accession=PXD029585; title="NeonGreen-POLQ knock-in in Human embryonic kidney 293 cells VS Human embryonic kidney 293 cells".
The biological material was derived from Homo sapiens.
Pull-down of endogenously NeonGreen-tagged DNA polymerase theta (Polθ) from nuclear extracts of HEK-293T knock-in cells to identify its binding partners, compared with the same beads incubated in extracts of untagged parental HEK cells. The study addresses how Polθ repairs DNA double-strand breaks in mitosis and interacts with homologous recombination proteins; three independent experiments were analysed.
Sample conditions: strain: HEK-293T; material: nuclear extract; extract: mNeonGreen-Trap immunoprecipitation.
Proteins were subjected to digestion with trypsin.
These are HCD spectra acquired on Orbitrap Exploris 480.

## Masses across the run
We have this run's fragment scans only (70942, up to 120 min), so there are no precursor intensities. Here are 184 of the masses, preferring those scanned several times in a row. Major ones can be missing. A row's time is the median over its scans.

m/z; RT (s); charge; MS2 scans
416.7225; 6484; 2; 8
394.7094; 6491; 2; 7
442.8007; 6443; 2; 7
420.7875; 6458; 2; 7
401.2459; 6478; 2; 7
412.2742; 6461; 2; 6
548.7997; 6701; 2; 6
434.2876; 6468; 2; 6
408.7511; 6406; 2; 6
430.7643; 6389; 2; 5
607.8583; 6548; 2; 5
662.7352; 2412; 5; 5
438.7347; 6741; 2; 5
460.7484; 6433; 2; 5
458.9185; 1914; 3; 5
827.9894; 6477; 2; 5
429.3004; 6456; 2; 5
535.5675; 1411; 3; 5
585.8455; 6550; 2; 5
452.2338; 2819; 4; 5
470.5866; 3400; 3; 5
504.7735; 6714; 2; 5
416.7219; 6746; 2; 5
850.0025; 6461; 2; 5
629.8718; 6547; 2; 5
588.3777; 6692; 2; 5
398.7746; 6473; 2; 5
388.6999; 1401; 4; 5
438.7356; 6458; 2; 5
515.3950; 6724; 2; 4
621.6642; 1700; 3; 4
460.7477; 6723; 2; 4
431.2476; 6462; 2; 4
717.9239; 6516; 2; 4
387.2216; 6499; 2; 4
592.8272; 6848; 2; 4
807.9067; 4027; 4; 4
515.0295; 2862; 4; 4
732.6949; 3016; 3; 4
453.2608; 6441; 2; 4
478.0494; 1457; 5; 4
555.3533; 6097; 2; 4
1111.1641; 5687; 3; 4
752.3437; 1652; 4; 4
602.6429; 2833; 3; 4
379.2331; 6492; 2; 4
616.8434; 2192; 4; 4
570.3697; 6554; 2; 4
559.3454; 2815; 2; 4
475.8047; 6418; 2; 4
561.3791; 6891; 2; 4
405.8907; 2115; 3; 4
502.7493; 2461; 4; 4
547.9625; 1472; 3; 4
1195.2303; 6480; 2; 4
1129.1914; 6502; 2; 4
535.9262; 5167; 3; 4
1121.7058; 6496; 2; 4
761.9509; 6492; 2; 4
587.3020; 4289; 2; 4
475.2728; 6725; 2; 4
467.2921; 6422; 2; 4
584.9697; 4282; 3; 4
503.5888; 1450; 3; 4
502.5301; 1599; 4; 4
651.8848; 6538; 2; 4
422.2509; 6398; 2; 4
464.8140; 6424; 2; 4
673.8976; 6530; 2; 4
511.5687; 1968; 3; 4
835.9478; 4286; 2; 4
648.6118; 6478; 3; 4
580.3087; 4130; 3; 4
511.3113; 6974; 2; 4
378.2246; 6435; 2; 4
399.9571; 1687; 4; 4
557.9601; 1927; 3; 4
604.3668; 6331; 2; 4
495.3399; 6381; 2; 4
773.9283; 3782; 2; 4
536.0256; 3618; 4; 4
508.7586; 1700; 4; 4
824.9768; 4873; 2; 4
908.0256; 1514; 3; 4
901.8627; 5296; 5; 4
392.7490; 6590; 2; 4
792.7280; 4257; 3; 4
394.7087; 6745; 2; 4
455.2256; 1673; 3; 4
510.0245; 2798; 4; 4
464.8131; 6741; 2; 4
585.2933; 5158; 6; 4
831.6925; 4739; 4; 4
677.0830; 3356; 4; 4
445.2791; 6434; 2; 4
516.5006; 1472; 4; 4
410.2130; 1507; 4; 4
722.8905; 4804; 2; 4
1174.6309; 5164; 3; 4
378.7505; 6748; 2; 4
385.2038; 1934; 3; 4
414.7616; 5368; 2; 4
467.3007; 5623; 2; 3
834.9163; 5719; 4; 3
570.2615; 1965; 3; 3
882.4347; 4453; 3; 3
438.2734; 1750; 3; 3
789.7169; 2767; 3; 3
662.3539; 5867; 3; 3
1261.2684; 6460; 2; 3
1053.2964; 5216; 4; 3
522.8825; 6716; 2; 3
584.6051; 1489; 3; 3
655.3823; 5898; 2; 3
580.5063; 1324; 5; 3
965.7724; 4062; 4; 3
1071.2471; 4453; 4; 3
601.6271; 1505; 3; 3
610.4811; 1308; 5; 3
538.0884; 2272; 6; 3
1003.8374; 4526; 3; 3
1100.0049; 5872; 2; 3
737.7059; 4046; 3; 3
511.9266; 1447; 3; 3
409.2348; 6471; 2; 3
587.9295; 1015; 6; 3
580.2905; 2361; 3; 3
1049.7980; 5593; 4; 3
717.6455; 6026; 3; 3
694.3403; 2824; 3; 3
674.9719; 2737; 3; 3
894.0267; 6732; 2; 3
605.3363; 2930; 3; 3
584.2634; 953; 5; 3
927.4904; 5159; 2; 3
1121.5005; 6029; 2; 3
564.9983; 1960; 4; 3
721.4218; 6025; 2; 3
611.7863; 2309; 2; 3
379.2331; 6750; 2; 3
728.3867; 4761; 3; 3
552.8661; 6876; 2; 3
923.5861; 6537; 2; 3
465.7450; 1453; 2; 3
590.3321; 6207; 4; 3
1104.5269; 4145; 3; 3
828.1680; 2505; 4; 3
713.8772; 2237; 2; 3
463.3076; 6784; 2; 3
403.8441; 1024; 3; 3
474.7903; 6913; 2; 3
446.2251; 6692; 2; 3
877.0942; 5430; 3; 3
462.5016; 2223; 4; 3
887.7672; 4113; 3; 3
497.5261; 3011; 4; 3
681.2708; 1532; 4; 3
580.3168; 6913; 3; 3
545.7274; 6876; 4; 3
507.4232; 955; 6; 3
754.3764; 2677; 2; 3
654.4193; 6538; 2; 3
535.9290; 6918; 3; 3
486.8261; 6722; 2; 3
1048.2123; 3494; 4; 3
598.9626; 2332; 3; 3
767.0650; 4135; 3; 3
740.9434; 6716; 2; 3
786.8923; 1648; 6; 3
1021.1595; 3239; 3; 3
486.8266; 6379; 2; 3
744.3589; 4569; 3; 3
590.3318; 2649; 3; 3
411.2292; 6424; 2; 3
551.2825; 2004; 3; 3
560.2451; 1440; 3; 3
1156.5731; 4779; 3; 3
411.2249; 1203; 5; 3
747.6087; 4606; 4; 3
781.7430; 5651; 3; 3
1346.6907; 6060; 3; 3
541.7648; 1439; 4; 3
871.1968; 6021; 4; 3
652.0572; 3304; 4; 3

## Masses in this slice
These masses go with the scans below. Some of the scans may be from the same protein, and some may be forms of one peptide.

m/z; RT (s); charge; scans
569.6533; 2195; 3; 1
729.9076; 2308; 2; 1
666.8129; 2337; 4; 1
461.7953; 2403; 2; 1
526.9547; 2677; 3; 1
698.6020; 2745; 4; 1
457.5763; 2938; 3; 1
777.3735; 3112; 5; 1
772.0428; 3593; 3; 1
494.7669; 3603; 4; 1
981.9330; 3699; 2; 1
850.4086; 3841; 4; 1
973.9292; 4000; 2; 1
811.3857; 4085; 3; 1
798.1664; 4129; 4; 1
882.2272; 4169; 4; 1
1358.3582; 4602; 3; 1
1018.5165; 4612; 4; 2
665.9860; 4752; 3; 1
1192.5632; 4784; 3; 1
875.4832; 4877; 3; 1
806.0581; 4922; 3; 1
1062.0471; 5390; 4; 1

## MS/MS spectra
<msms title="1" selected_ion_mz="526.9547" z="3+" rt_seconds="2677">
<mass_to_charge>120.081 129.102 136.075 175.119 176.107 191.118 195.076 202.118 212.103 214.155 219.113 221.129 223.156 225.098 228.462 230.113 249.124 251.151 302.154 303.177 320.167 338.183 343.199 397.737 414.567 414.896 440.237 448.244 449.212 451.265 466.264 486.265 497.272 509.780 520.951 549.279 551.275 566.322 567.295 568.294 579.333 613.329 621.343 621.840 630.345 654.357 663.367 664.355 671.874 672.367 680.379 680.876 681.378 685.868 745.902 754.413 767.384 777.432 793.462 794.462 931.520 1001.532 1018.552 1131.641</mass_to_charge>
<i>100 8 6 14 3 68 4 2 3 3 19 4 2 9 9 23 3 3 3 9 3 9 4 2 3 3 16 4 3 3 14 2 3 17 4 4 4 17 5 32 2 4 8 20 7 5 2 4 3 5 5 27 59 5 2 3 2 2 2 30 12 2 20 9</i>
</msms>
Proposed sequence: AFTQLSHLIQHQR (firm, 99%)
Protein: Zinc finger protein 250 (ZNF250, P15622)
Identified fragments:
| m/z | ion |
|---|---|
| 175.119 | y1+ |
| 303.177 | y2+ |
| 440.237 | y3+ |
| 568.294 | y4+ |
| 681.378 | y5+ |
| 794.462 | y6+ |
| 397.737 | y6++ |
| 931.520 | y7+ |
| 466.264 | y7++ |
| 1018.552 | y8+ |
| 509.780 | y8++ |
| 1131.641 | y9+ |
| 566.322 | y9++ |
| 630.345 | y10++ |
| 680.876 | y11++ |
| 754.413 | y12++ |
| 219.113 | b2+ |
| 664.355 | y5-NH3+ |
| 777.432 | y6-NH3+ |
| 1001.532 | y8-NH3+ |
| 621.343 | y10-H2O++ |
| 621.840 | y10-NH3++ |
| 671.874 | y11-H2O++ |
| 672.367 | y11-NH3++ |
| 745.902 | y12-NH3++ |
| 302.154 | b3-H2O+ |
| 767.384 | b7-H2O+ |
| 191.118 | a2+ |
| 520.951 | prec-H2O+++ |
| 202.118 | int. TQ-CO |
| 212.103 | int. TQ-H2O |
| 221.129 | int. FT-CO |
| 223.156 | int. HL-CO |
| 225.098 | int. SH |
| 230.113 | int. TQ |
| 249.124 | int. FT |
| 251.151 | int. HL |
| 338.183 | int. LSH |
| 343.199 | int. TQL |
| 451.265 | int. LSHL |
| 120.081 | imm F |

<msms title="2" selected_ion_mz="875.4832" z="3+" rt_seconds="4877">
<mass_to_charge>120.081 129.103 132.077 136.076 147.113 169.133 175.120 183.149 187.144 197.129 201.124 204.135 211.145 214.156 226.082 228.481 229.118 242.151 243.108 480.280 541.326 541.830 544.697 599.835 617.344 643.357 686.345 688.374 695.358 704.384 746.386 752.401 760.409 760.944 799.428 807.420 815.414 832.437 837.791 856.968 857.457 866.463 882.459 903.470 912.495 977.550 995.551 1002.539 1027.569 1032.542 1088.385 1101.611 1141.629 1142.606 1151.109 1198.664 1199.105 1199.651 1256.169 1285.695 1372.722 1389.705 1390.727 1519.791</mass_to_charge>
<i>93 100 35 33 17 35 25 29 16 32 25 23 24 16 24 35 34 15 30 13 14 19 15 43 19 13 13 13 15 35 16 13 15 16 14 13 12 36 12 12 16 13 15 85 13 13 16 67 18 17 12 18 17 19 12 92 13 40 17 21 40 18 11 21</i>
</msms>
Proposed sequence: LQVKVTQLDPKEEEVSLQGINTR (tentative, 60%) or KWVTFISLLFLFSSAYSRGVFR (speculative, 10%)
More than one sequence is compatible with the scan.
Protein: Actin-binding protein WASF2 (WASF2, Q9Y6W5), if the peptide is right
Identified fragments (first sequence):
| m/z | ion |
|---|---|
| 175.120 | y1+ |
| 688.374 | y6+ |
| 1142.606 | y20++ |
| 1256.169 | y22++ |
| 837.791 | y22+++ |
| 242.151 | b2+ |
| 912.495 | b16++ |
| 214.156 | a2+ |

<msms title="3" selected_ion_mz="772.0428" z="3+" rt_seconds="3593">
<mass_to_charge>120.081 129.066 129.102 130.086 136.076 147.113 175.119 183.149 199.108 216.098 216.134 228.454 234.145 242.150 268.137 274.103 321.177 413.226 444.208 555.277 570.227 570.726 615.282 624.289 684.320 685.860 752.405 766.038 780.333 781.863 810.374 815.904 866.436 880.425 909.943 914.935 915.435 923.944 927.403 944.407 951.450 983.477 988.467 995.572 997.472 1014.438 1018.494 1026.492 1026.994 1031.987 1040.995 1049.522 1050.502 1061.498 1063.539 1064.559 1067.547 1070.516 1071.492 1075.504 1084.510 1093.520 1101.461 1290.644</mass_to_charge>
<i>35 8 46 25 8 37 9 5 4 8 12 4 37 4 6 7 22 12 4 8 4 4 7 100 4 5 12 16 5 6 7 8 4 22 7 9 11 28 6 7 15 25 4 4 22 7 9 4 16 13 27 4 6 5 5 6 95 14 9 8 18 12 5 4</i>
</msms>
Proposed sequence: GAAGRPLELSDFRMEESFSSK (firm, 99%)
Protein: Lamina-associated polypeptide 2, isoforms beta/gamma (TMPO, P42167)
Identified fragments:
| m/z | ion |
|---|---|
| 147.113 | y1+ |
| 234.145 | y2+ |
| 321.177 | y3+ |
| 555.277 | y5+ |
| 684.320 | y6+ |
| 944.407 | y8+ |
| 624.289 | y10++ |
| 781.863 | y13++ |
| 951.450 | y16++ |
| 129.066 | b2+ |
| 413.226 | b5+ |
| 752.405 | b8+ |
| 1067.547 | b11+ |
| 685.860 | b13++ |
| 815.904 | b15++ |
| 880.425 | b16++ |
| 923.944 | b17++ |
| 997.472 | b18++ |
| 1040.995 | b19++ |
| 1084.510 | b20++ |
| 129.102 | y1-H2O+ |
| 130.086 | y1-NH3+ |
| 216.134 | y2-H2O+ |
| 615.282 | y10-H2O++ |
| 914.935 | b17-H2O++ |
| 915.435 | b17-NH3++ |
| 988.467 | b18-H2O++ |
| 1031.987 | b19-H2O++ |
| 1075.504 | b20-H2O++ |
| 766.038 | prec-H2O+++ |
| 120.081 | imm F |

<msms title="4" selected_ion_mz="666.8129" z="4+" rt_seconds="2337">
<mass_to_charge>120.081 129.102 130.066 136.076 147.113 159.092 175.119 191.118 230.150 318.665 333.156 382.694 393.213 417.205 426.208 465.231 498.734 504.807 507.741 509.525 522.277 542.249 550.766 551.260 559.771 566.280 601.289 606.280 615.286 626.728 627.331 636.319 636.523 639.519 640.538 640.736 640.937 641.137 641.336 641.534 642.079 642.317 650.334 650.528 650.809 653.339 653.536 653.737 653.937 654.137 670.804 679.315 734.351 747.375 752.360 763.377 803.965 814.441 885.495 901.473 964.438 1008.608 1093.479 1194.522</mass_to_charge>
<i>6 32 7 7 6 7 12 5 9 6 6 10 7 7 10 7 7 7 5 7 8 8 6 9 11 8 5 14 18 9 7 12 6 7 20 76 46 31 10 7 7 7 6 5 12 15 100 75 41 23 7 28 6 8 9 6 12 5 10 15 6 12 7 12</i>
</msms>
Proposed sequence: RVEHNQSYSQAGITET[Dehydrated]EWTSGSSK (tentative, 40%) or RVEHNQSYSQAGITETE[Dehydrated]WTSGSSK (speculative, 30%) or RVEHNQSYSQAGIT[Dehydrated]ETEWTSGSSK (speculative, 10%) or RVEHNQSYSQAGITE[Dehydrated]TEWTSGSSK (speculative, 10%)
The doubt is over which residue is modified.
Protein: Lamina-associated polypeptide 2, isoforms beta/gamma (TMPO, P42167)
Identified fragments (first sequence):
| m/z | ion |
|---|---|
| 147.113 | y1+ |
| 465.231 | y5+ |
| 566.280 | y6+ |
| 752.360 | y7+ |
| 964.438 | y9+ |
| 1093.479 | y10+ |
| 1194.522 | y11+ |
| 522.277 | b4+ |
| 636.319 | b5+ |
| 318.665 | b5++ |
| 382.694 | b6++ |
| 426.208 | b7++ |
| 507.741 | b8++ |
| 551.260 | b9++ |
| 615.286 | b10++ |
| 650.809 | b11++ |
| 679.315 | b12++ |
| 129.102 | y1-H2O+ |
| 734.351 | y7-H2O+ |
| 120.081 | b2-NH3++ |
| 417.205 | b7-H2O++ |
| 498.734 | b8-H2O++ |
| 542.249 | b9-H2O++ |
| 606.280 | b10-H2O++ |
| 670.804 | b12-NH3++ |
| 136.076 | imm Y |
| 159.092 | imm W |

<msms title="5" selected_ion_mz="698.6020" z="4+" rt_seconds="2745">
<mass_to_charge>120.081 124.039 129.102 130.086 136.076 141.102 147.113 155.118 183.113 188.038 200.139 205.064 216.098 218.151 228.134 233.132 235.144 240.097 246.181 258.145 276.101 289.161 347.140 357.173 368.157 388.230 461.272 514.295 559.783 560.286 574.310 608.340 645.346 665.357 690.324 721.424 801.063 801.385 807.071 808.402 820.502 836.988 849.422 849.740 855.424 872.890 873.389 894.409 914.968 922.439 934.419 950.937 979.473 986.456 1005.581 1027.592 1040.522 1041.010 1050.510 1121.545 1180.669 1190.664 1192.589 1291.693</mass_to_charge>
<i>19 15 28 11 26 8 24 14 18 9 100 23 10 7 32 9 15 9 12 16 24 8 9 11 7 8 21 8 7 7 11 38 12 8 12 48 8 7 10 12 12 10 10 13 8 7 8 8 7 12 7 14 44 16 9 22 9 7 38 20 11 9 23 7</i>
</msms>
Proposed sequence: NLEQQVNHSQQGHTNANAVLFSQVK (firm, 99%)
Protein: PAX-interacting protein 1 (PAXIP1, Q6ZW49)
Identified fragments:
| m/z | ion |
|---|---|
| 147.113 | y1+ |
| 246.181 | y2+ |
| 461.272 | y4+ |
| 608.340 | y5+ |
| 721.424 | y6+ |
| 820.502 | y7+ |
| 1005.581 | y9+ |
| 1190.664 | y11+ |
| 1291.693 | y12+ |
| 914.968 | y17++ |
| 1040.522 | y19++ |
| 855.424 | y23+++ |
| 228.134 | b2+ |
| 357.173 | b3+ |
| 950.937 | b17++ |
| 986.456 | b18++ |
| 129.102 | y1-H2O+ |
| 130.086 | y1-NH3+ |
| 808.402 | b7-H2O+ |
| 200.139 | a2+ |
| 216.098 | int. SQ |
| 120.081 | imm F |
Another precursor seems to contribute: GM[Oxidation]AAAGNYAWVNR, 2+, precursor 698.83. Ions: b2+ 205.064, b3+ 276.101, y2+ 289.161, b4+ 347.140, y3+ 388.230, y4+ 574.310, y5+ 645.346, y8+ 979.473, y9+ 1050.510, y10+ 1121.545, y11+ 1192.589

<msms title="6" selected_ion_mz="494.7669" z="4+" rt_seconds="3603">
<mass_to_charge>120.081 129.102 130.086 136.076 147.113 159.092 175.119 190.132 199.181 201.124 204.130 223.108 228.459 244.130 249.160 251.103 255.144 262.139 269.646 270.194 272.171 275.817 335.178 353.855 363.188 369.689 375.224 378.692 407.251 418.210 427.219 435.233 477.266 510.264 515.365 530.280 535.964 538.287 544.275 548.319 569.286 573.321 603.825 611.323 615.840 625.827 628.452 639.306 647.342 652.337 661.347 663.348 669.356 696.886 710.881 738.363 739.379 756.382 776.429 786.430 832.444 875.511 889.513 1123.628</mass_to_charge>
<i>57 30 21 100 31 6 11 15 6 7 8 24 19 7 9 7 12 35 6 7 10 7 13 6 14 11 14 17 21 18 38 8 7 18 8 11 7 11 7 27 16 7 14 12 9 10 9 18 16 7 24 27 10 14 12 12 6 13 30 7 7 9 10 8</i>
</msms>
Proposed sequence: RLHFDSPPHLLDIYPR (firm, 99%)
Protein: POC1 centriolar protein homolog B (POC1B, Q8TC44)
Identified fragments:
| m/z | ion |
|---|---|
| 175.119 | y1+ |
| 272.171 | y2+ |
| 435.233 | y3+ |
| 548.319 | y4+ |
| 663.348 | y5+ |
| 776.429 | y6+ |
| 889.513 | y7+ |
| 1123.628 | y9+ |
| 270.194 | b2+ |
| 407.251 | b3+ |
| 204.130 | b3++ |
| 335.178 | b5++ |
| 756.382 | b6+ |
| 378.692 | b6++ |
| 427.219 | b7++ |
| 544.275 | b9++ |
| 363.188 | b9+++ |
| 255.144 | y2-NH3+ |
| 418.210 | y3-NH3+ |
| 738.363 | b6-H2O+ |
| 369.689 | b6-H2O++ |
| 120.081 | imm F |
| 136.076 | imm Y |

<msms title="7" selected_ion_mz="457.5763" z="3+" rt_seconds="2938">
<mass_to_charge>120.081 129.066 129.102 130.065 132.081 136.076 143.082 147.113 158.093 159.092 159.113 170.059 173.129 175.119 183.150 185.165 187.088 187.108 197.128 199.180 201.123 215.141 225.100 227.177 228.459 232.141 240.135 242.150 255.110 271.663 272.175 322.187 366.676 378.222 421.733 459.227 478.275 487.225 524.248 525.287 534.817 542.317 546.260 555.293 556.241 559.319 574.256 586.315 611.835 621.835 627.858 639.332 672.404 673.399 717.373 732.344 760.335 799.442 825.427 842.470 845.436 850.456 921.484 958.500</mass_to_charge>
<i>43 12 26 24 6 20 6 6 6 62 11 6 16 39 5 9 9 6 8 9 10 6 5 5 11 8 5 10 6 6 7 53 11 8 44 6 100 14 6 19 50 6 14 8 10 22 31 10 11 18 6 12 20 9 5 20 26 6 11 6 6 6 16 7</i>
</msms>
Proposed sequence: GAAGRPLE[Dehydrated]LSDFR (fair, 80%)
Protein: Lamina-associated polypeptide 2, isoforms beta/gamma (TMPO, P42167), if the peptide is right
Identified fragments:
| m/z | ion |
|---|---|
| 175.119 | y1+ |
| 322.187 | y2+ |
| 524.248 | y4+ |
| 958.500 | y8+ |
| 586.315 | y10++ |
| 621.835 | y11++ |
| 129.066 | b2+ |
| 158.093 | y1-NH3+ |
| 717.373 | b8-NH3+ |
| 120.081 | imm F |

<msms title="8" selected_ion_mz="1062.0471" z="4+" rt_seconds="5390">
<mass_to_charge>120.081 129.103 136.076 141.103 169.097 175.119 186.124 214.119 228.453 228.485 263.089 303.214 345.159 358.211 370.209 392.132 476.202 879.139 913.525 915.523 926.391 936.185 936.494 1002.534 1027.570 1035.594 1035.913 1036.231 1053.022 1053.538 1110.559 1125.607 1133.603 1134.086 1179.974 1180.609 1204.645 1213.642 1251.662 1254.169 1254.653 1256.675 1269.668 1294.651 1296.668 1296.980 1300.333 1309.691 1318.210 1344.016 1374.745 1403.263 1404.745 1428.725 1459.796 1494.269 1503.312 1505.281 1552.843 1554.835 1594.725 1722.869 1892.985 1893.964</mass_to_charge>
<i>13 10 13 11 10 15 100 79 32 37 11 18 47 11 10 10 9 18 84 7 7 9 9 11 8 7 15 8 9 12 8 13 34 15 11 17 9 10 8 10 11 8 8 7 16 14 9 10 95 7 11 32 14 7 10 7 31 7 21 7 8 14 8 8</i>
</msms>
Proposed sequence: NVMMETYGNVVSLGLPGSKPDIISQLERGEDPWVLDRK isolated at M+2 (good, 90%)
Protein: Zinc finger protein 250 (ZNF250, P15622)
Identified fragments:
| m/z | ion |
|---|---|
| 303.214 | y2+ |
| 913.525 | y7+ |
| 1027.570 | y17++ |
| 1133.603 | y19++ |
| 1269.668 | y22++ |
| 1318.210 | y23++ |
| 879.139 | y23+++ |
| 1374.745 | y24++ |
| 1403.263 | y25++ |
| 1459.796 | y26++ |
| 1503.312 | y27++ |
| 1002.534 | y27+++ |
| 1552.843 | y28++ |
| 1125.607 | y31+++ |
| 1179.974 | y32+++ |
| 1213.642 | y33+++ |
| 1256.675 | y34+++ |
| 1300.333 | y35+++ |
| 1344.016 | y36+++ |
| 214.119 | b2+ |
| 345.159 | b3+ |
| 476.202 | b4+ |
| 926.391 | b8+ |
| 129.103 | y1-H2O+ |
| 1722.869 | y14-H2O+ |
| 1309.691 | y23-NH3++ |
| 1428.725 | b27-NH3++ |
| 186.124 | a2+ |
| 263.089 | int. MM |
| 370.209 | int. GNVV |
| 392.132 | int. MME |
| 136.076 | imm Y |

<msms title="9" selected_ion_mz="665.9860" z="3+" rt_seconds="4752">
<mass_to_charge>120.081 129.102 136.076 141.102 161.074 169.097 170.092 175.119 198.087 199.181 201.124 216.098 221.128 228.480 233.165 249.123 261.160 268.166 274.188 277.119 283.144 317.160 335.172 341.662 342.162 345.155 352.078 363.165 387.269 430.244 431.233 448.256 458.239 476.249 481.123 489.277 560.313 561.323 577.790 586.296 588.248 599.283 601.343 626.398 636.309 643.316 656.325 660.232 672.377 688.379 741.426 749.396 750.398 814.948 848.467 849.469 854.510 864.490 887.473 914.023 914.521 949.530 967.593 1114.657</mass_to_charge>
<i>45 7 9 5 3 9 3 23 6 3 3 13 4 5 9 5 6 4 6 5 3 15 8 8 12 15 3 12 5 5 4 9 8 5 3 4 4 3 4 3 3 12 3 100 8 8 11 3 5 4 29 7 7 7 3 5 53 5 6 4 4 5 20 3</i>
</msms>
Proposed sequence: GMESLEDTFVSQANALQR (tentative, 60%)
Protein: Putative ATP-dependent RNA helicase DHX57 (DHX57, Q6P158), if the peptide is right
Identified fragments:
| m/z | ion |
|---|---|
| 175.119 | y1+ |
| 601.343 | y5+ |
| 672.377 | y6+ |
| 887.473 | y8+ |
| 161.074 | a2+ |
| 120.081 | imm F |

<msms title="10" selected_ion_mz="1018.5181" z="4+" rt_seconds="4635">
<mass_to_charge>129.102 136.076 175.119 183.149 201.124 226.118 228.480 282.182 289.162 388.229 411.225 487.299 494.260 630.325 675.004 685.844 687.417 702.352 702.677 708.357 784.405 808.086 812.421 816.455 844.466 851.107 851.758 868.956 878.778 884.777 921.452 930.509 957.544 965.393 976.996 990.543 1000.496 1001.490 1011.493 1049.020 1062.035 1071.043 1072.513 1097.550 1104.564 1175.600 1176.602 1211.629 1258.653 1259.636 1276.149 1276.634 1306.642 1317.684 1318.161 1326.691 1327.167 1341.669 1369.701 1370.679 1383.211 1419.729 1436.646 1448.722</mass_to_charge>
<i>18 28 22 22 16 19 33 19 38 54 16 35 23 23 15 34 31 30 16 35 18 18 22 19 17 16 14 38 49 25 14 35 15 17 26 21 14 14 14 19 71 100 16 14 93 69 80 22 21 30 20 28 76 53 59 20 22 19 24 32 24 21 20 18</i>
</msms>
Proposed sequence: RVETSEHFRIDGPVISESTPIAETIMASSNESLVVNR (firm, 99%)
Protein: Lamina-associated polypeptide 2, isoforms beta/gamma (TMPO, P42167)
Identified fragments:
| m/z | ion |
|---|---|
| 175.119 | y1+ |
| 289.162 | y2+ |
| 388.229 | y3+ |
| 487.299 | y4+ |
| 687.417 | y6+ |
| 816.455 | y7+ |
| 930.509 | y8+ |
| 1104.564 | y10+ |
| 1175.600 | y11+ |
| 1306.642 | y12+ |
| 1419.729 | y13+ |
| 702.352 | b6+ |
| 1370.679 | b11+ |
| 685.844 | b11++ |
| 812.421 | b14++ |
| 868.956 | b15++ |
| 976.996 | b17++ |
| 1071.043 | b19++ |
| 784.405 | b21+++ |
| 1211.629 | b22++ |
| 808.086 | b22+++ |
| 1276.149 | b23++ |
| 851.107 | b23+++ |
| 1326.691 | b24++ |
| 884.777 | b24+++ |
| 1383.211 | b25++ |
| 1448.722 | b26++ |
| 1000.496 | y9-NH3+ |
| 1011.493 | b18-H2O++ |
| 1062.035 | b19-H2O++ |
| 1317.684 | b24-H2O++ |
| 1318.161 | b24-NH3++ |
| 201.124 | int. IS |
| 282.182 | int. PIA |
| 411.225 | int. PIAE |
| 1176.602 | y11+ M+1 |

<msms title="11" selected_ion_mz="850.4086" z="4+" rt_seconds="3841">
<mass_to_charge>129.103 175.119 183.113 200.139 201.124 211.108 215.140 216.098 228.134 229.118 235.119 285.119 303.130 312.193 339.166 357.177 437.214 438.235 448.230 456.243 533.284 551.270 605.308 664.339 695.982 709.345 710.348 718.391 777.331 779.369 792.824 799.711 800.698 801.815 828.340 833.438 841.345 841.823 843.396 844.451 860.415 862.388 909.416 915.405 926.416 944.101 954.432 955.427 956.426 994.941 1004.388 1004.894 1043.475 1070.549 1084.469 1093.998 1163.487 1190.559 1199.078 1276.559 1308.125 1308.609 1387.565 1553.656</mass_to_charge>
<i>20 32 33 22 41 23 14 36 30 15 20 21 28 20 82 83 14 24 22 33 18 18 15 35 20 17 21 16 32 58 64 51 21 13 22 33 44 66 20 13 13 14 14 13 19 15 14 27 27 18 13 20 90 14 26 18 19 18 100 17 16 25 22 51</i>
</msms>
Proposed sequence: EVQVLSQSMPLTPHQAVPS[Dehydrated]GERPYM[Oxidation]CVECGK (speculative, 20%) or EVQVLSQSMPLTPHQAVPSGE[Dehydrated]RPYM[Oxidation]CVECGK (speculative, 5%) or EVQVLSQSMPLTPHQAVPSGERPYM[Oxidation]CVE[Dehydrated]CGK (speculative, 5%)
The doubt is over which residue is modified.
Protein: Zinc finger protein 250 (ZNF250, P15622), if the peptide is right
Identified fragments (first sequence):
| m/z | ion |
|---|---|
| 1387.565 | y12+ |
| 1553.656 | y14+ |
| 777.331 | y14++ |
| 862.388 | y16++ |
| 926.416 | y17++ |
| 994.941 | y18++ |
| 1043.475 | y19++ |
| 695.982 | y19+++ |
| 1093.998 | y20++ |
| 1199.078 | y22++ |
| 799.711 | y22+++ |
| 843.396 | y23+++ |
| 944.101 | y26+++ |
| 229.118 | b2+ |
| 357.177 | b3+ |
| 456.243 | b4+ |
| 129.103 | y1-H2O+ |
| 1190.559 | y22-NH3++ |
| 211.108 | b2-H2O+ |
| 339.166 | b3-H2O+ |
| 438.235 | b4-H2O+ |
| 201.124 | a2+ |
| 200.139 | int. VQ-CO |
| 215.140 | int. LT |
| 216.098 | int. SQ |
| 228.134 | int. VQ |
| 235.119 | int. PH |
| 285.119 | int. SQS-H2O |
| 303.130 | int. SQS |
| 312.193 | int. PLT |
| 533.284 | int. PHQAV |

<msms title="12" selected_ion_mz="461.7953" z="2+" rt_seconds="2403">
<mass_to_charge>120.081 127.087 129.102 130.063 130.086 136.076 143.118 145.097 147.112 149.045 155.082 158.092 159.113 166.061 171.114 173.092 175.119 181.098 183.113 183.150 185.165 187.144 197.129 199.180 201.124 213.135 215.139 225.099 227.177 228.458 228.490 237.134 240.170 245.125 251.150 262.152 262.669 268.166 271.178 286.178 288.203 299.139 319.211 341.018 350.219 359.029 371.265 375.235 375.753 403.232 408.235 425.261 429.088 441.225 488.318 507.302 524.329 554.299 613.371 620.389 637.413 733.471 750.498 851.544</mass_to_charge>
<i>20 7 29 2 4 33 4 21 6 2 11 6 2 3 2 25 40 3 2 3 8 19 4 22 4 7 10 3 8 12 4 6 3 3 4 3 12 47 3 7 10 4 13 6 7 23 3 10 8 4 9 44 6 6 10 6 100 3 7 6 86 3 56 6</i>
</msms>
Proposed sequence: ATLIVHLR (firm, 99%)
Protein: Zinc finger protein 250 (ZNF250, P15622)
Identified fragments:
| m/z | ion |
|---|---|
| 175.119 | y1+ |
| 288.203 | y2+ |
| 425.261 | y3+ |
| 524.329 | y4+ |
| 262.669 | y4++ |
| 637.413 | y5+ |
| 319.211 | y5++ |
| 750.498 | y6+ |
| 375.753 | y6++ |
| 851.544 | y7+ |
| 173.092 | b2+ |
| 286.178 | b3+ |
| 158.092 | y1-NH3+ |
| 271.178 | y2-NH3+ |
| 408.235 | y3-NH3+ |
| 507.302 | y4-NH3+ |
| 620.389 | y5-NH3+ |
| 733.471 | y6-NH3+ |
| 155.082 | b2-H2O+ |
| 268.166 | b3-H2O+ |
| 145.097 | a2+ |
| 187.144 | int. TL-CO |
| 197.129 | int. TL-H2O |
| 199.180 | int. LI-CO |
| 215.139 | int. TL |
| 227.177 | int. LI |
| 237.134 | int. VH |
| 251.150 | int. HL |
| 350.219 | int. IVH |

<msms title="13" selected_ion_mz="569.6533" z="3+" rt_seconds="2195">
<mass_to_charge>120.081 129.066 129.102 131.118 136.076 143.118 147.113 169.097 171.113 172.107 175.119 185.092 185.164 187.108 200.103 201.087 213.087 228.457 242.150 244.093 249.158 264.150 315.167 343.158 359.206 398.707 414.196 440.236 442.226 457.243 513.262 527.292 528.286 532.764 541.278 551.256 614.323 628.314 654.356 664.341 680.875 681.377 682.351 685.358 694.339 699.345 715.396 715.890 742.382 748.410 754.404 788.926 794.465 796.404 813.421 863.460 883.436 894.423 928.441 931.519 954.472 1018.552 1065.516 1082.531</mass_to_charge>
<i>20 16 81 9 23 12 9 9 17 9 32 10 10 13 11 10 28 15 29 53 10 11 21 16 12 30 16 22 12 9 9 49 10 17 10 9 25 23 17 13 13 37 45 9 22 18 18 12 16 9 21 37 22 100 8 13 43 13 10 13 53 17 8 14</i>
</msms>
Against scan 1, the neutral mass is about 128.10 Da heavier. Shared peaks include that scan's y1+, y3+, y5+, y6+, y7+, y8+, y11++ and y12++.
Proposed sequence: KAFTQLSHLIQHQR (firm, 99%)
Protein: Zinc finger protein 250 (ZNF250, P15622)
Identified fragments:
| m/z | ion |
|---|---|
| 175.119 | y1+ |
| 440.236 | y3+ |
| 681.377 | y5+ |
| 794.465 | y6+ |
| 931.519 | y7+ |
| 1018.552 | y8+ |
| 680.875 | y11++ |
| 754.404 | y12++ |
| 457.243 | b8++ |
| 120.081 | imm F |
Another precursor seems to contribute: EARDPLPDAGASPAPSR, 3+, precursor 569.62. Ions: b2+ 201.087, y3+ 359.206, y5+ 527.292, y6+ 614.323, b6+ 682.351, y7+ 685.358, y8+ 742.382, y9+ 813.421, y10+ 928.441

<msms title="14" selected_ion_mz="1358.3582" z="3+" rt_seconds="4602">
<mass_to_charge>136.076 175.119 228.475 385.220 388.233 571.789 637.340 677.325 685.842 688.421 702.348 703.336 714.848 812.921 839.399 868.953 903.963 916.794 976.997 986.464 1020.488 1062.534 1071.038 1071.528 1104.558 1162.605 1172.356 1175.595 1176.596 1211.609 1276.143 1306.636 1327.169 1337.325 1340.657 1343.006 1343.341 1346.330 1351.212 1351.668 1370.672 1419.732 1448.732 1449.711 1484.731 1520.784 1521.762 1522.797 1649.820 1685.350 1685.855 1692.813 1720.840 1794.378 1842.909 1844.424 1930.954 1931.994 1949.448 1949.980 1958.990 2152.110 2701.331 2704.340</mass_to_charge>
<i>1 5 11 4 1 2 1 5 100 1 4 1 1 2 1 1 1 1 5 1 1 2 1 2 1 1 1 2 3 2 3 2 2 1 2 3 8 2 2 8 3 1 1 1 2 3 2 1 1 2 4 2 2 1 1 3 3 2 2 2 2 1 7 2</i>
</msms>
Proposed sequence: RVETSEHFRIDGPVISESTPIAETIMASSNESLVVNR isolated at M+2 (firm, 99%)
Protein: Lamina-associated polypeptide 2, isoforms beta/gamma (TMPO, P42167)
Identified fragments:
| m/z | ion |
|---|---|
| 175.119 | y1+ |
| 388.233 | y3+ |
| 1104.558 | y10+ |
| 1175.595 | y11+ |
| 1306.636 | y12+ |
| 1419.732 | y13+ |
| 1520.784 | y14+ |
| 1649.820 | y15+ |
| 1720.840 | y16+ |
| 1930.954 | y18+ |
| 2701.331 | y26+ |
| 1351.212 | y26++ |
| 1685.350 | y31++ |
| 385.220 | b3+ |
| 702.348 | b6+ |
| 839.399 | b7+ |
| 986.464 | b8+ |
| 571.789 | b9++ |
| 1370.672 | b11+ |
| 685.842 | b11++ |
| 868.953 | b15++ |
| 976.997 | b17++ |
| 1071.038 | b19++ |
| 1211.609 | b22++ |
| 1276.143 | b23++ |
| 1448.732 | b26++ |
| 1692.813 | b31++ |
| 1949.448 | y36-NH3++ |
| 677.325 | b11-NH3++ |
| 903.963 | b16-NH3++ |
| 1062.534 | b19-NH3++ |
| 1351.668 | prec-H2O+++ |
| 1176.596 | y11+ M+1 |
| 1685.855 | y31++ M+1 |

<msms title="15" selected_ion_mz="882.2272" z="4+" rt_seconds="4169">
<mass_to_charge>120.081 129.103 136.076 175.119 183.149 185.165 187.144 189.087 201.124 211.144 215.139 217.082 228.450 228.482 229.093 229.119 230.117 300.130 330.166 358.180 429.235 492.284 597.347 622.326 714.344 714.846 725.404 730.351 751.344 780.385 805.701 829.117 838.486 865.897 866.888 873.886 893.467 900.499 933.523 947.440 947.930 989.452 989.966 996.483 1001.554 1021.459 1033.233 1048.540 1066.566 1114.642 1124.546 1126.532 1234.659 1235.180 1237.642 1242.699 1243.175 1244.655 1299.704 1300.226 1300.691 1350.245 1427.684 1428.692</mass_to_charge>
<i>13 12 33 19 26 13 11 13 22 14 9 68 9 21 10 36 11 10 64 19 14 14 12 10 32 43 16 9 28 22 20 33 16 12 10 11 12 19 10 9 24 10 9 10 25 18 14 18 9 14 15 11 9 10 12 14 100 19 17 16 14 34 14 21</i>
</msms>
Proposed sequence: SELVANNVTLPAGEQRKDVYVQLYLQHLTAR (good, 90%)
Protein: Lamina-associated polypeptide 2, isoforms beta/gamma (TMPO, P42167)
Identified fragments:
| m/z | ion |
|---|---|
| 175.119 | y1+ |
| 597.347 | y5+ |
| 725.404 | y6+ |
| 838.486 | y7+ |
| 1001.554 | y8+ |
| 1114.642 | y9+ |
| 1242.699 | y10+ |
| 1243.175 | y21++ |
| 829.117 | y21+++ |
| 1299.704 | y22++ |
| 1350.245 | y23++ |
| 900.499 | y23+++ |
| 933.523 | y24+++ |
| 1033.233 | y27+++ |
| 217.082 | b2+ |
| 330.166 | b3+ |
| 429.235 | b4+ |
| 492.284 | y8-H2O++ |
| 1234.659 | y21-NH3++ |
| 189.087 | a2+ |
| 183.149 | int. LP-CO |
| 187.144 | int. TL-CO |
| 201.124 | int. VT |
| 211.144 | int. LP |
| 215.139 | int. TL |
| 229.093 | int. NN |
| 300.130 | int. ANN |
| 136.076 | imm Y |

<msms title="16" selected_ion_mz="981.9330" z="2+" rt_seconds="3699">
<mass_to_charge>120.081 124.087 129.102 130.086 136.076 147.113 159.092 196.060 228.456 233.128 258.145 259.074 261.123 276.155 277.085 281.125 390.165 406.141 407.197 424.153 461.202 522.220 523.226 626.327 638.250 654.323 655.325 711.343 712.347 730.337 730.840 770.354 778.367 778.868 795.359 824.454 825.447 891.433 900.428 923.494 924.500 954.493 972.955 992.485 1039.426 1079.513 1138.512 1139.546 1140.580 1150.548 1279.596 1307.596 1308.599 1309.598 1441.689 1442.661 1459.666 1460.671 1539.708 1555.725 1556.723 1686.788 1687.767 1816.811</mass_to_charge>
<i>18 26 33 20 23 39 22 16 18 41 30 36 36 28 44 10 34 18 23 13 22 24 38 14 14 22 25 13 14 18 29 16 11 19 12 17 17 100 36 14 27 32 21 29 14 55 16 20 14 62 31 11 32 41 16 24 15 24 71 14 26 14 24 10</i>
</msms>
Proposed sequence: EM[Oxidation]FPYEASTPTGISASCR (firm, 99%)
Protein: Lamina-associated polypeptide 2, isoforms beta/gamma (TMPO, P42167)
Identified fragments:
| m/z | ion |
|---|---|
| 523.226 | y5+ |
| 891.433 | y9+ |
| 992.485 | y10+ |
| 1079.513 | y11+ |
| 1150.548 | y12+ |
| 1279.596 | y13+ |
| 1442.661 | y14+ |
| 1539.708 | y15+ |
| 770.354 | y15++ |
| 1686.788 | y16+ |
| 277.085 | b2+ |
| 424.153 | b3+ |
| 259.074 | b2-H2O+ |
| 406.141 | b3-H2O+ |
| 258.145 | int. GIS |
| 390.165 | int. PYE |
| 461.202 | int. PYEA |
| 120.081 | imm F |
| 136.076 | imm Y |

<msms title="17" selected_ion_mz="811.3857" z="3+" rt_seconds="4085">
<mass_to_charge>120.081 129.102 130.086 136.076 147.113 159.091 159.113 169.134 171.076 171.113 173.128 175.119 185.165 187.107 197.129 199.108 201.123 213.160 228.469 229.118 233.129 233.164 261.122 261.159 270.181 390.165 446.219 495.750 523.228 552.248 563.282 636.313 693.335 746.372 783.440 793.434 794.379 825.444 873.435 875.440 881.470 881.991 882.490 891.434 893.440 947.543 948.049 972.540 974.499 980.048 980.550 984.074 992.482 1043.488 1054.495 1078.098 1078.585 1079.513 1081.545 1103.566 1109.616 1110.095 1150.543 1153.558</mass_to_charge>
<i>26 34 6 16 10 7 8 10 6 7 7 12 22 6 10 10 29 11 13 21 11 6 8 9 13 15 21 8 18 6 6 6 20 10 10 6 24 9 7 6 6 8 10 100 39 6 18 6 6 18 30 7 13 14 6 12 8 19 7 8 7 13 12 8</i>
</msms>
Relative to scan 16, the neutral mass is about 469.28 Da heavier. Recurring here: scan 16's y5+, y9+, y10+, y11+ and y12+. Moved by the same mass: that scan's b2+ to 746.372 (b6+ here), b3+ to 893.440 (b7+ here).
Proposed sequence: DILKEM[Oxidation]FPYEASTPTGISASCR (firm, 99%)
Protein: Lamina-associated polypeptide 2, isoforms beta/gamma (TMPO, P42167)
Identified fragments:
| m/z | ion |
|---|---|
| 175.119 | y1+ |
| 523.228 | y5+ |
| 636.313 | y6+ |
| 693.335 | y7+ |
| 794.379 | y8+ |
| 891.434 | y9+ |
| 446.219 | y9++ |
| 992.482 | y10+ |
| 1079.513 | y11+ |
| 1150.543 | y12+ |
| 229.118 | b2+ |
| 746.372 | b6+ |
| 893.440 | b7+ |
| 495.750 | b8++ |
| 1153.558 | b9+ |
| 875.440 | b7-H2O+ |
| 201.123 | a2+ |
| 171.113 | int. GI |
| 199.108 | int. TP |
| 233.129 | int. PY-CO |
| 261.122 | int. PY |
| 390.165 | int. PYE |
| 552.248 | int. KEM[Oxidation]F |
| 120.081 | imm F |
| 136.076 | imm Y |

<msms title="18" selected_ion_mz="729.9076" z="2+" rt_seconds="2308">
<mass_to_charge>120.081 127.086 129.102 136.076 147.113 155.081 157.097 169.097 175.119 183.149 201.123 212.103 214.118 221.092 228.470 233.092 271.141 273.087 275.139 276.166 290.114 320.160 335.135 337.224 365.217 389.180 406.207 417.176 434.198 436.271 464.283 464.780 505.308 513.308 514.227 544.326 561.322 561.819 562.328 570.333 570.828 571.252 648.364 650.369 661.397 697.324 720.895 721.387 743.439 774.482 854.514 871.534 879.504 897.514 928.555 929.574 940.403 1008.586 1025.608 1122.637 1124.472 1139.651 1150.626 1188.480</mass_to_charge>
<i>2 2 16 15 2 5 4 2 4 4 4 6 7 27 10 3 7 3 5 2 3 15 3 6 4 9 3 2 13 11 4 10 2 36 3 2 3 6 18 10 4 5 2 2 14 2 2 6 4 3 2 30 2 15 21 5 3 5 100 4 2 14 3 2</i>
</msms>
Proposed sequence: YGVNPGPIVGTTRK (firm, 99%)
Protein: Lamina-associated polypeptide 2, isoforms beta/gamma (TMPO, P42167)
Identified fragments:
| m/z | ion |
|---|---|
| 147.113 | y1+ |
| 505.308 | y4+ |
| 562.328 | y5+ |
| 661.397 | y6+ |
| 774.482 | y7+ |
| 871.534 | y8+ |
| 436.271 | y8++ |
| 928.555 | y9+ |
| 464.780 | y9++ |
| 1025.608 | y10+ |
| 513.308 | y10++ |
| 1139.651 | y11+ |
| 570.333 | y11++ |
| 221.092 | b2+ |
| 320.160 | b3+ |
| 434.198 | b4+ |
| 129.102 | y1-H2O+ |
| 854.514 | y8-NH3+ |
| 1008.586 | y10-NH3+ |
| 561.322 | y11-H2O++ |
| 561.819 | y11-NH3++ |
| 417.176 | b4-NH3+ |
| 514.227 | b5-NH3+ |
| 571.252 | b6-NH3+ |
| 406.207 | a4+ |
| 720.895 | prec-H2O++ |
| 721.387 | prec-NH3++ |
| 127.086 | int. PG-CO |
| 155.081 | int. PG |
| 157.097 | int. GV |
| 212.103 | int. NP |
| 214.118 | int. VN |
| 271.141 | int. GVN |
| 365.217 | int. PGPI |
| 464.283 | int. PGPIV |
| 136.076 | imm Y |

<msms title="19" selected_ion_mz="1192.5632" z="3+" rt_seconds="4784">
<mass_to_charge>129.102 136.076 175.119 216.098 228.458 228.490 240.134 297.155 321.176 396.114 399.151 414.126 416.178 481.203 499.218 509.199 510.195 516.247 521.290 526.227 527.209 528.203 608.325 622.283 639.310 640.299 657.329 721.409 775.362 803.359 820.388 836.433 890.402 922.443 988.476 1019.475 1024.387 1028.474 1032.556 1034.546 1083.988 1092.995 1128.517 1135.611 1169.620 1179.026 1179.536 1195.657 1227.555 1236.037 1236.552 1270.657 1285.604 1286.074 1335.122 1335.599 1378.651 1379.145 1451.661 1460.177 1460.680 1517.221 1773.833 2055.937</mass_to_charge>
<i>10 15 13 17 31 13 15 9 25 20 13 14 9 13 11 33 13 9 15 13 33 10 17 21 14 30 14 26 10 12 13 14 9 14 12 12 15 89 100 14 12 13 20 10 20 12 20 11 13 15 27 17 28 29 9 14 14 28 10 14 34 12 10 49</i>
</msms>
Proposed sequence: NGDGSLLYSVVNTAEPDADEEETHPVDLSSLSSK (good, 90%)
Protein: Bromodomain-containing protein 9 (BRD9, Q9H8M2)
Identified fragments:
| m/z | ion |
|---|---|
| 321.176 | y3+ |
| 521.290 | y5+ |
| 608.325 | y6+ |
| 721.409 | y7+ |
| 836.433 | y8+ |
| 1032.556 | y10+ |
| 1169.620 | y11+ |
| 1270.657 | y12+ |
| 922.443 | y17++ |
| 2055.937 | y19+ |
| 1028.474 | y19++ |
| 1092.995 | y20++ |
| 1128.517 | y21++ |
| 1179.026 | y22++ |
| 1236.037 | y23++ |
| 1285.604 | y24++ |
| 1335.122 | y25++ |
| 1378.651 | y26++ |
| 1460.177 | y27++ |
| 657.329 | b7+ |
| 820.388 | b8+ |
| 129.102 | y1-H2O+ |
| 1019.475 | y19-H2O++ |
| 1083.988 | y20-H2O++ |
| 1227.555 | y23-NH3++ |
| 1451.661 | y27-NH3++ |
| 414.126 | b5-NH3+ |
| 526.227 | b6-H2O+ |
| 527.209 | b6-NH3+ |
| 639.310 | b7-H2O+ |
| 640.299 | b7-NH3+ |
| 803.359 | b8-NH3+ |
| 890.402 | b9-NH3+ |
| 988.476 | b10-H2O+ |
| 216.098 | int. NT |
| 399.151 | int. PDAD |
| 416.178 | int. NTAE |
| 136.076 | imm Y |
| 1179.536 | y22++ M+1 |
| 1379.145 | y26++ M+1 |
| 1460.680 | y27++ M+1 |

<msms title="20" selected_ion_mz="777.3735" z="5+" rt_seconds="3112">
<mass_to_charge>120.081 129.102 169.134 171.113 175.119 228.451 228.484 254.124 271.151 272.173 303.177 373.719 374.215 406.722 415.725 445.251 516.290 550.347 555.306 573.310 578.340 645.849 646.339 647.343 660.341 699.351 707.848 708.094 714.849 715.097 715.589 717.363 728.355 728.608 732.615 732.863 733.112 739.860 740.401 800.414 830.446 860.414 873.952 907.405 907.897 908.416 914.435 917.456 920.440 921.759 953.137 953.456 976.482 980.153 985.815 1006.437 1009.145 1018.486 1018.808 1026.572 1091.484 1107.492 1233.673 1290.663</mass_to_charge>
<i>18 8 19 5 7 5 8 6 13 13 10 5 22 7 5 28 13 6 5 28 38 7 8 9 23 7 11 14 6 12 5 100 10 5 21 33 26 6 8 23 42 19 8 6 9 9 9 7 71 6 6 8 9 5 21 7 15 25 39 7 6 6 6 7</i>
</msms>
Proposed sequence: NRPPLPAGTNSKGPPDFSSDEEREPT[Phospho]PVLGSGAAAAGR (good, 95%)
Protein: Lamina-associated polypeptide 2, isoforms beta/gamma (TMPO, P42167)
Identified fragments:
| m/z | ion |
|---|---|
| 175.119 | y1+ |
| 303.177 | y3+ |
| 374.215 | y4+ |
| 445.251 | y5+ |
| 516.290 | y6+ |
| 573.310 | y7+ |
| 660.341 | y8+ |
| 717.363 | y9+ |
| 830.446 | y10+ |
| 415.725 | y10++ |
| 1026.572 | y12+ |
| 271.151 | b2+ |
| 578.340 | b5+ |
| 373.719 | b7++ |
| 1233.673 | b12+ |
| 645.849 | b13++ |
| 800.414 | b16++ |
| 873.952 | b17++ |
| 917.456 | b18++ |
| 1018.486 | b20++ |
| 860.414 | b24+++ |
| 699.351 | y9-H2O+ |
| 406.722 | y10-H2O++ |
| 555.306 | y13-H3PO4++ |
| 976.482 | y20-H3PO4++ |
| 254.124 | b2-NH3+ |
| 550.347 | a5+ |
| 171.113 | int. LG |
| 120.081 | imm F |

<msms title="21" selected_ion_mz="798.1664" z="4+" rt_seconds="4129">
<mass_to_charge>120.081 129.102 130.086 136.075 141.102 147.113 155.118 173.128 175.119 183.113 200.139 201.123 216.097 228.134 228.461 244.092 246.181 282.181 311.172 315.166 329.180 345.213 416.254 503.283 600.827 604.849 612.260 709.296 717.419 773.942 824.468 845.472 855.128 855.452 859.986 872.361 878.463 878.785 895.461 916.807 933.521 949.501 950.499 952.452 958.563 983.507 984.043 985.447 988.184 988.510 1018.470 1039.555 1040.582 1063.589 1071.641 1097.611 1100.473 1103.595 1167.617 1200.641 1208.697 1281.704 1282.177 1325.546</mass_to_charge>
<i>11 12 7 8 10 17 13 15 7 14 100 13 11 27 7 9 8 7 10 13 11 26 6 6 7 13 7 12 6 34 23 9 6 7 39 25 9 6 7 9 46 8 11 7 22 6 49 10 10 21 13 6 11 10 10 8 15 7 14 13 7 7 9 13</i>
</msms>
Proposed sequence: NITNNADIQQMNRPSNVAHILQTLSAPTK (firm, 99%)
Protein: PAX-interacting protein 1 (PAXIP1, Q6ZW49)
Identified fragments:
| m/z | ion |
|---|---|
| 147.113 | y1+ |
| 345.213 | y3+ |
| 416.254 | y4+ |
| 503.283 | y5+ |
| 717.419 | y7+ |
| 845.472 | y8+ |
| 958.563 | y9+ |
| 1071.641 | y10+ |
| 1208.697 | y11+ |
| 604.849 | y11++ |
| 1039.555 | y19++ |
| 1103.595 | y20++ |
| 1167.617 | y21++ |
| 878.463 | y24+++ |
| 988.184 | y27+++ |
| 228.134 | b2+ |
| 329.180 | b3+ |
| 129.102 | y1-H2O+ |
| 130.086 | y1-NH3+ |
| 311.172 | b3-H2O+ |
| 200.139 | a2+ |
| 988.510 | y27+++ M+1 |

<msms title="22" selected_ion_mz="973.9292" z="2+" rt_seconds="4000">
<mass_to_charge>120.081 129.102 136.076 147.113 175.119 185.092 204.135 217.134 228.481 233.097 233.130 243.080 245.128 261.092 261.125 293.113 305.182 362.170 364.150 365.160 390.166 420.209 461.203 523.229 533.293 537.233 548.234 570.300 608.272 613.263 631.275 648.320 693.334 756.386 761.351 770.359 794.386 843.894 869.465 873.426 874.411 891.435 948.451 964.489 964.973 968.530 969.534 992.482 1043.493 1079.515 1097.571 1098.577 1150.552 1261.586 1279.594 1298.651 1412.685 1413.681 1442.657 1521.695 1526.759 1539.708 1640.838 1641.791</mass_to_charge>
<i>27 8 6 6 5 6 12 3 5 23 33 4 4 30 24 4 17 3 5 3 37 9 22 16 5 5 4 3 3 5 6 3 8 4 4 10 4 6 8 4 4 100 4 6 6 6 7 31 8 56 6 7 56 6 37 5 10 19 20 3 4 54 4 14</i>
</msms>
Relative to scan 16, this peptide measures about 16.01 Da lighter. Shared peaks include scan 16's y9+, y10+, y11+, y12+, y13+, y14+, y15+ and y15++.
Proposed sequence: EMFPYEASTPTGISASCR (good, 90%)
Protein: Lamina-associated polypeptide 2, isoforms beta/gamma (TMPO, P42167)
Identified fragments:
| m/z | ion |
|---|---|
| 175.119 | y1+ |
| 365.160 | y3+ |
| 523.229 | y5+ |
| 693.334 | y7+ |
| 794.386 | y8+ |
| 891.435 | y9+ |
| 992.482 | y10+ |
| 1079.515 | y11+ |
| 1150.552 | y12+ |
| 1279.594 | y13+ |
| 1442.657 | y14+ |
| 1539.708 | y15+ |
| 770.359 | y15++ |
| 843.894 | y16++ |
| 261.092 | b2+ |
| 873.426 | y9-H2O+ |
| 874.411 | y9-NH3+ |
| 1261.586 | y13-H2O+ |
| 1521.695 | y15-H2O+ |
| 761.351 | y15-H2O++ |
| 243.080 | b2-H2O+ |
| 233.097 | a2+ |
| 217.134 | int. FP-CO |
| 233.130 | int. PY-CO |
| 245.128 | int. FP |
| 261.125 | int. PY |
| 293.113 | int. YE |
| 364.150 | int. YEA |
| 390.166 | int. PYE |
| 461.203 | int. PYEA |
| 537.233 | int. FPYE |
| 548.234 | int. PYEAS |
| 120.081 | imm F |
| 136.076 | imm Y |

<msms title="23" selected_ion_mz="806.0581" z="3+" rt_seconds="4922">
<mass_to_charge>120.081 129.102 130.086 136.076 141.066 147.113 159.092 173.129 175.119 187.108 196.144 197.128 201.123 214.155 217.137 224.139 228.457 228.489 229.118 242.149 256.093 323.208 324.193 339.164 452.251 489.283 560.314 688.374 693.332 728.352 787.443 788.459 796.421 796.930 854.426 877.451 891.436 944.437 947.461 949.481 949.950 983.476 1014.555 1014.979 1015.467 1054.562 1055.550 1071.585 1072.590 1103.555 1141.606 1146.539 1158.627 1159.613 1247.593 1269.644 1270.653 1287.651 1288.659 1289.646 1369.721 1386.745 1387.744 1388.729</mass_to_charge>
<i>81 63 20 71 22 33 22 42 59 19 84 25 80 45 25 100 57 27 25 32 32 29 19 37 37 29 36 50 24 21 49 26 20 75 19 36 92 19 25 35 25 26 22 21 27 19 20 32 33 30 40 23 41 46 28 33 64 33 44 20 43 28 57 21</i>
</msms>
Relative to scan 17, the neutral mass is about 15.98 Da lighter. Shared peaks include scan 17's b2+, y1+, y7+ and y9+. Moved by the same mass: scan 17's b7+ to 877.451.
Proposed sequence: DILKEMFPYEASTPTGISASCR (good, 90%)
Protein: Lamina-associated polypeptide 2, isoforms beta/gamma (TMPO, P42167)
Identified fragments:
| m/z | ion |
|---|---|
| 175.119 | y1+ |
| 693.332 | y7+ |
| 891.436 | y9+ |
| 229.118 | b2+ |
| 877.451 | b7+ |
| 947.461 | b17++ |
| 324.193 | b3-H2O+ |
| 201.123 | a2+ |
| 120.081 | imm F |
| 136.076 | imm Y |

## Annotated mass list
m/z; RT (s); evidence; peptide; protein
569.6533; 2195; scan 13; KAFTQLSHLIQHQR; ZNF250
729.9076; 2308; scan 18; YGVNPGPIVGTTRK; TMPO
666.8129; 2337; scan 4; RVEHNQSYSQAGITET[Dehydrated]EWTSGSSK (site uncertain); TMPO
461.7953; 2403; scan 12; ATLIVHLR; ZNF250
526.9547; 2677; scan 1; AFTQLSHLIQHQR; ZNF250
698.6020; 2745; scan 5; NLEQQVNHSQQGHTNANAVLFSQVK; PAXIP1
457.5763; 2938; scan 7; GAAGRPLE[Dehydrated]LSDFR (uncertain); TMPO, if the peptide is right
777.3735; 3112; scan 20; NRPPLPAGTNSKGPPDFSSDEEREPT[Phospho]PVLGSGAAAAGR; TMPO
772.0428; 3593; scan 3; GAAGRPLELSDFRMEESFSSK; TMPO
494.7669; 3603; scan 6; RLHFDSPPHLLDIYPR; POC1B
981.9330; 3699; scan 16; EM[Oxidation]FPYEASTPTGISASCR; TMPO
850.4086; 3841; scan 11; EVQVLSQSMPLTPHQAVPS[Dehydrated]GERPYM[Oxidation]CVECGK (only a guess); ZNF250, if the peptide is right
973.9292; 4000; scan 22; EMFPYEASTPTGISASCR; TMPO
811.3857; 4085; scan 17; DILKEM[Oxidation]FPYEASTPTGISASCR; TMPO
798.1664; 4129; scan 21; NITNNADIQQMNRPSNVAHILQTLSAPTK; PAXIP1
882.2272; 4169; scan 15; SELVANNVTLPAGEQRKDVYVQLYLQHLTAR; TMPO
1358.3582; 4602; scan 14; RVETSEHFRIDGPVISESTPIAETIMASSNESLVVNR isolated at M+2; TMPO
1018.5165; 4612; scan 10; RVETSEHFRIDGPVISESTPIAETIMASSNESLVVNR; TMPO
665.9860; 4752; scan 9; GMESLEDTFVSQANALQR (uncertain); DHX57, if the peptide is right
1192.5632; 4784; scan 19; NGDGSLLYSVVNTAEPDADEEETHPVDLSSLSSK; BRD9
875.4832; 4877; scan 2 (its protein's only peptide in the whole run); LQVKVTQLDPKEEEVSLQGINTR (uncertain); WASF2, if the peptide is right (rests on one peptide)
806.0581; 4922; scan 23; DILKEMFPYEASTPTGISASCR; TMPO
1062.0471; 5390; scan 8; NVMMETYGNVVSLGLPGSKPDIISQLERGEDPWVLDRK isolated at M+2; ZNF250

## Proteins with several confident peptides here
- Scans 1, 8, 12 and 13: 4 peptides of Zinc finger protein 250 (ZNF250, P15622). These scans cover residues 49-86, 290-303 and 492-499 of its 560 residues. Scan 11 may belong here too.
- Scans 3, 4, 10, 14, 15, 16, 17, 18, 20, 22 and 23: 8 peptides of Lamina-associated polypeptide 2, isoforms beta/gamma (TMPO, P42167). These scans cover residues 18-86, 127-140, 216-239, 261-297, 343-364 and 369-389 of its 454 residues. Scan 7 may belong here too.
- Scans 5 and 21: 2 peptides of PAX-interacting protein 1 (PAXIP1, Q6ZW49). These scans cover residues 340-393 of its 1069 residues.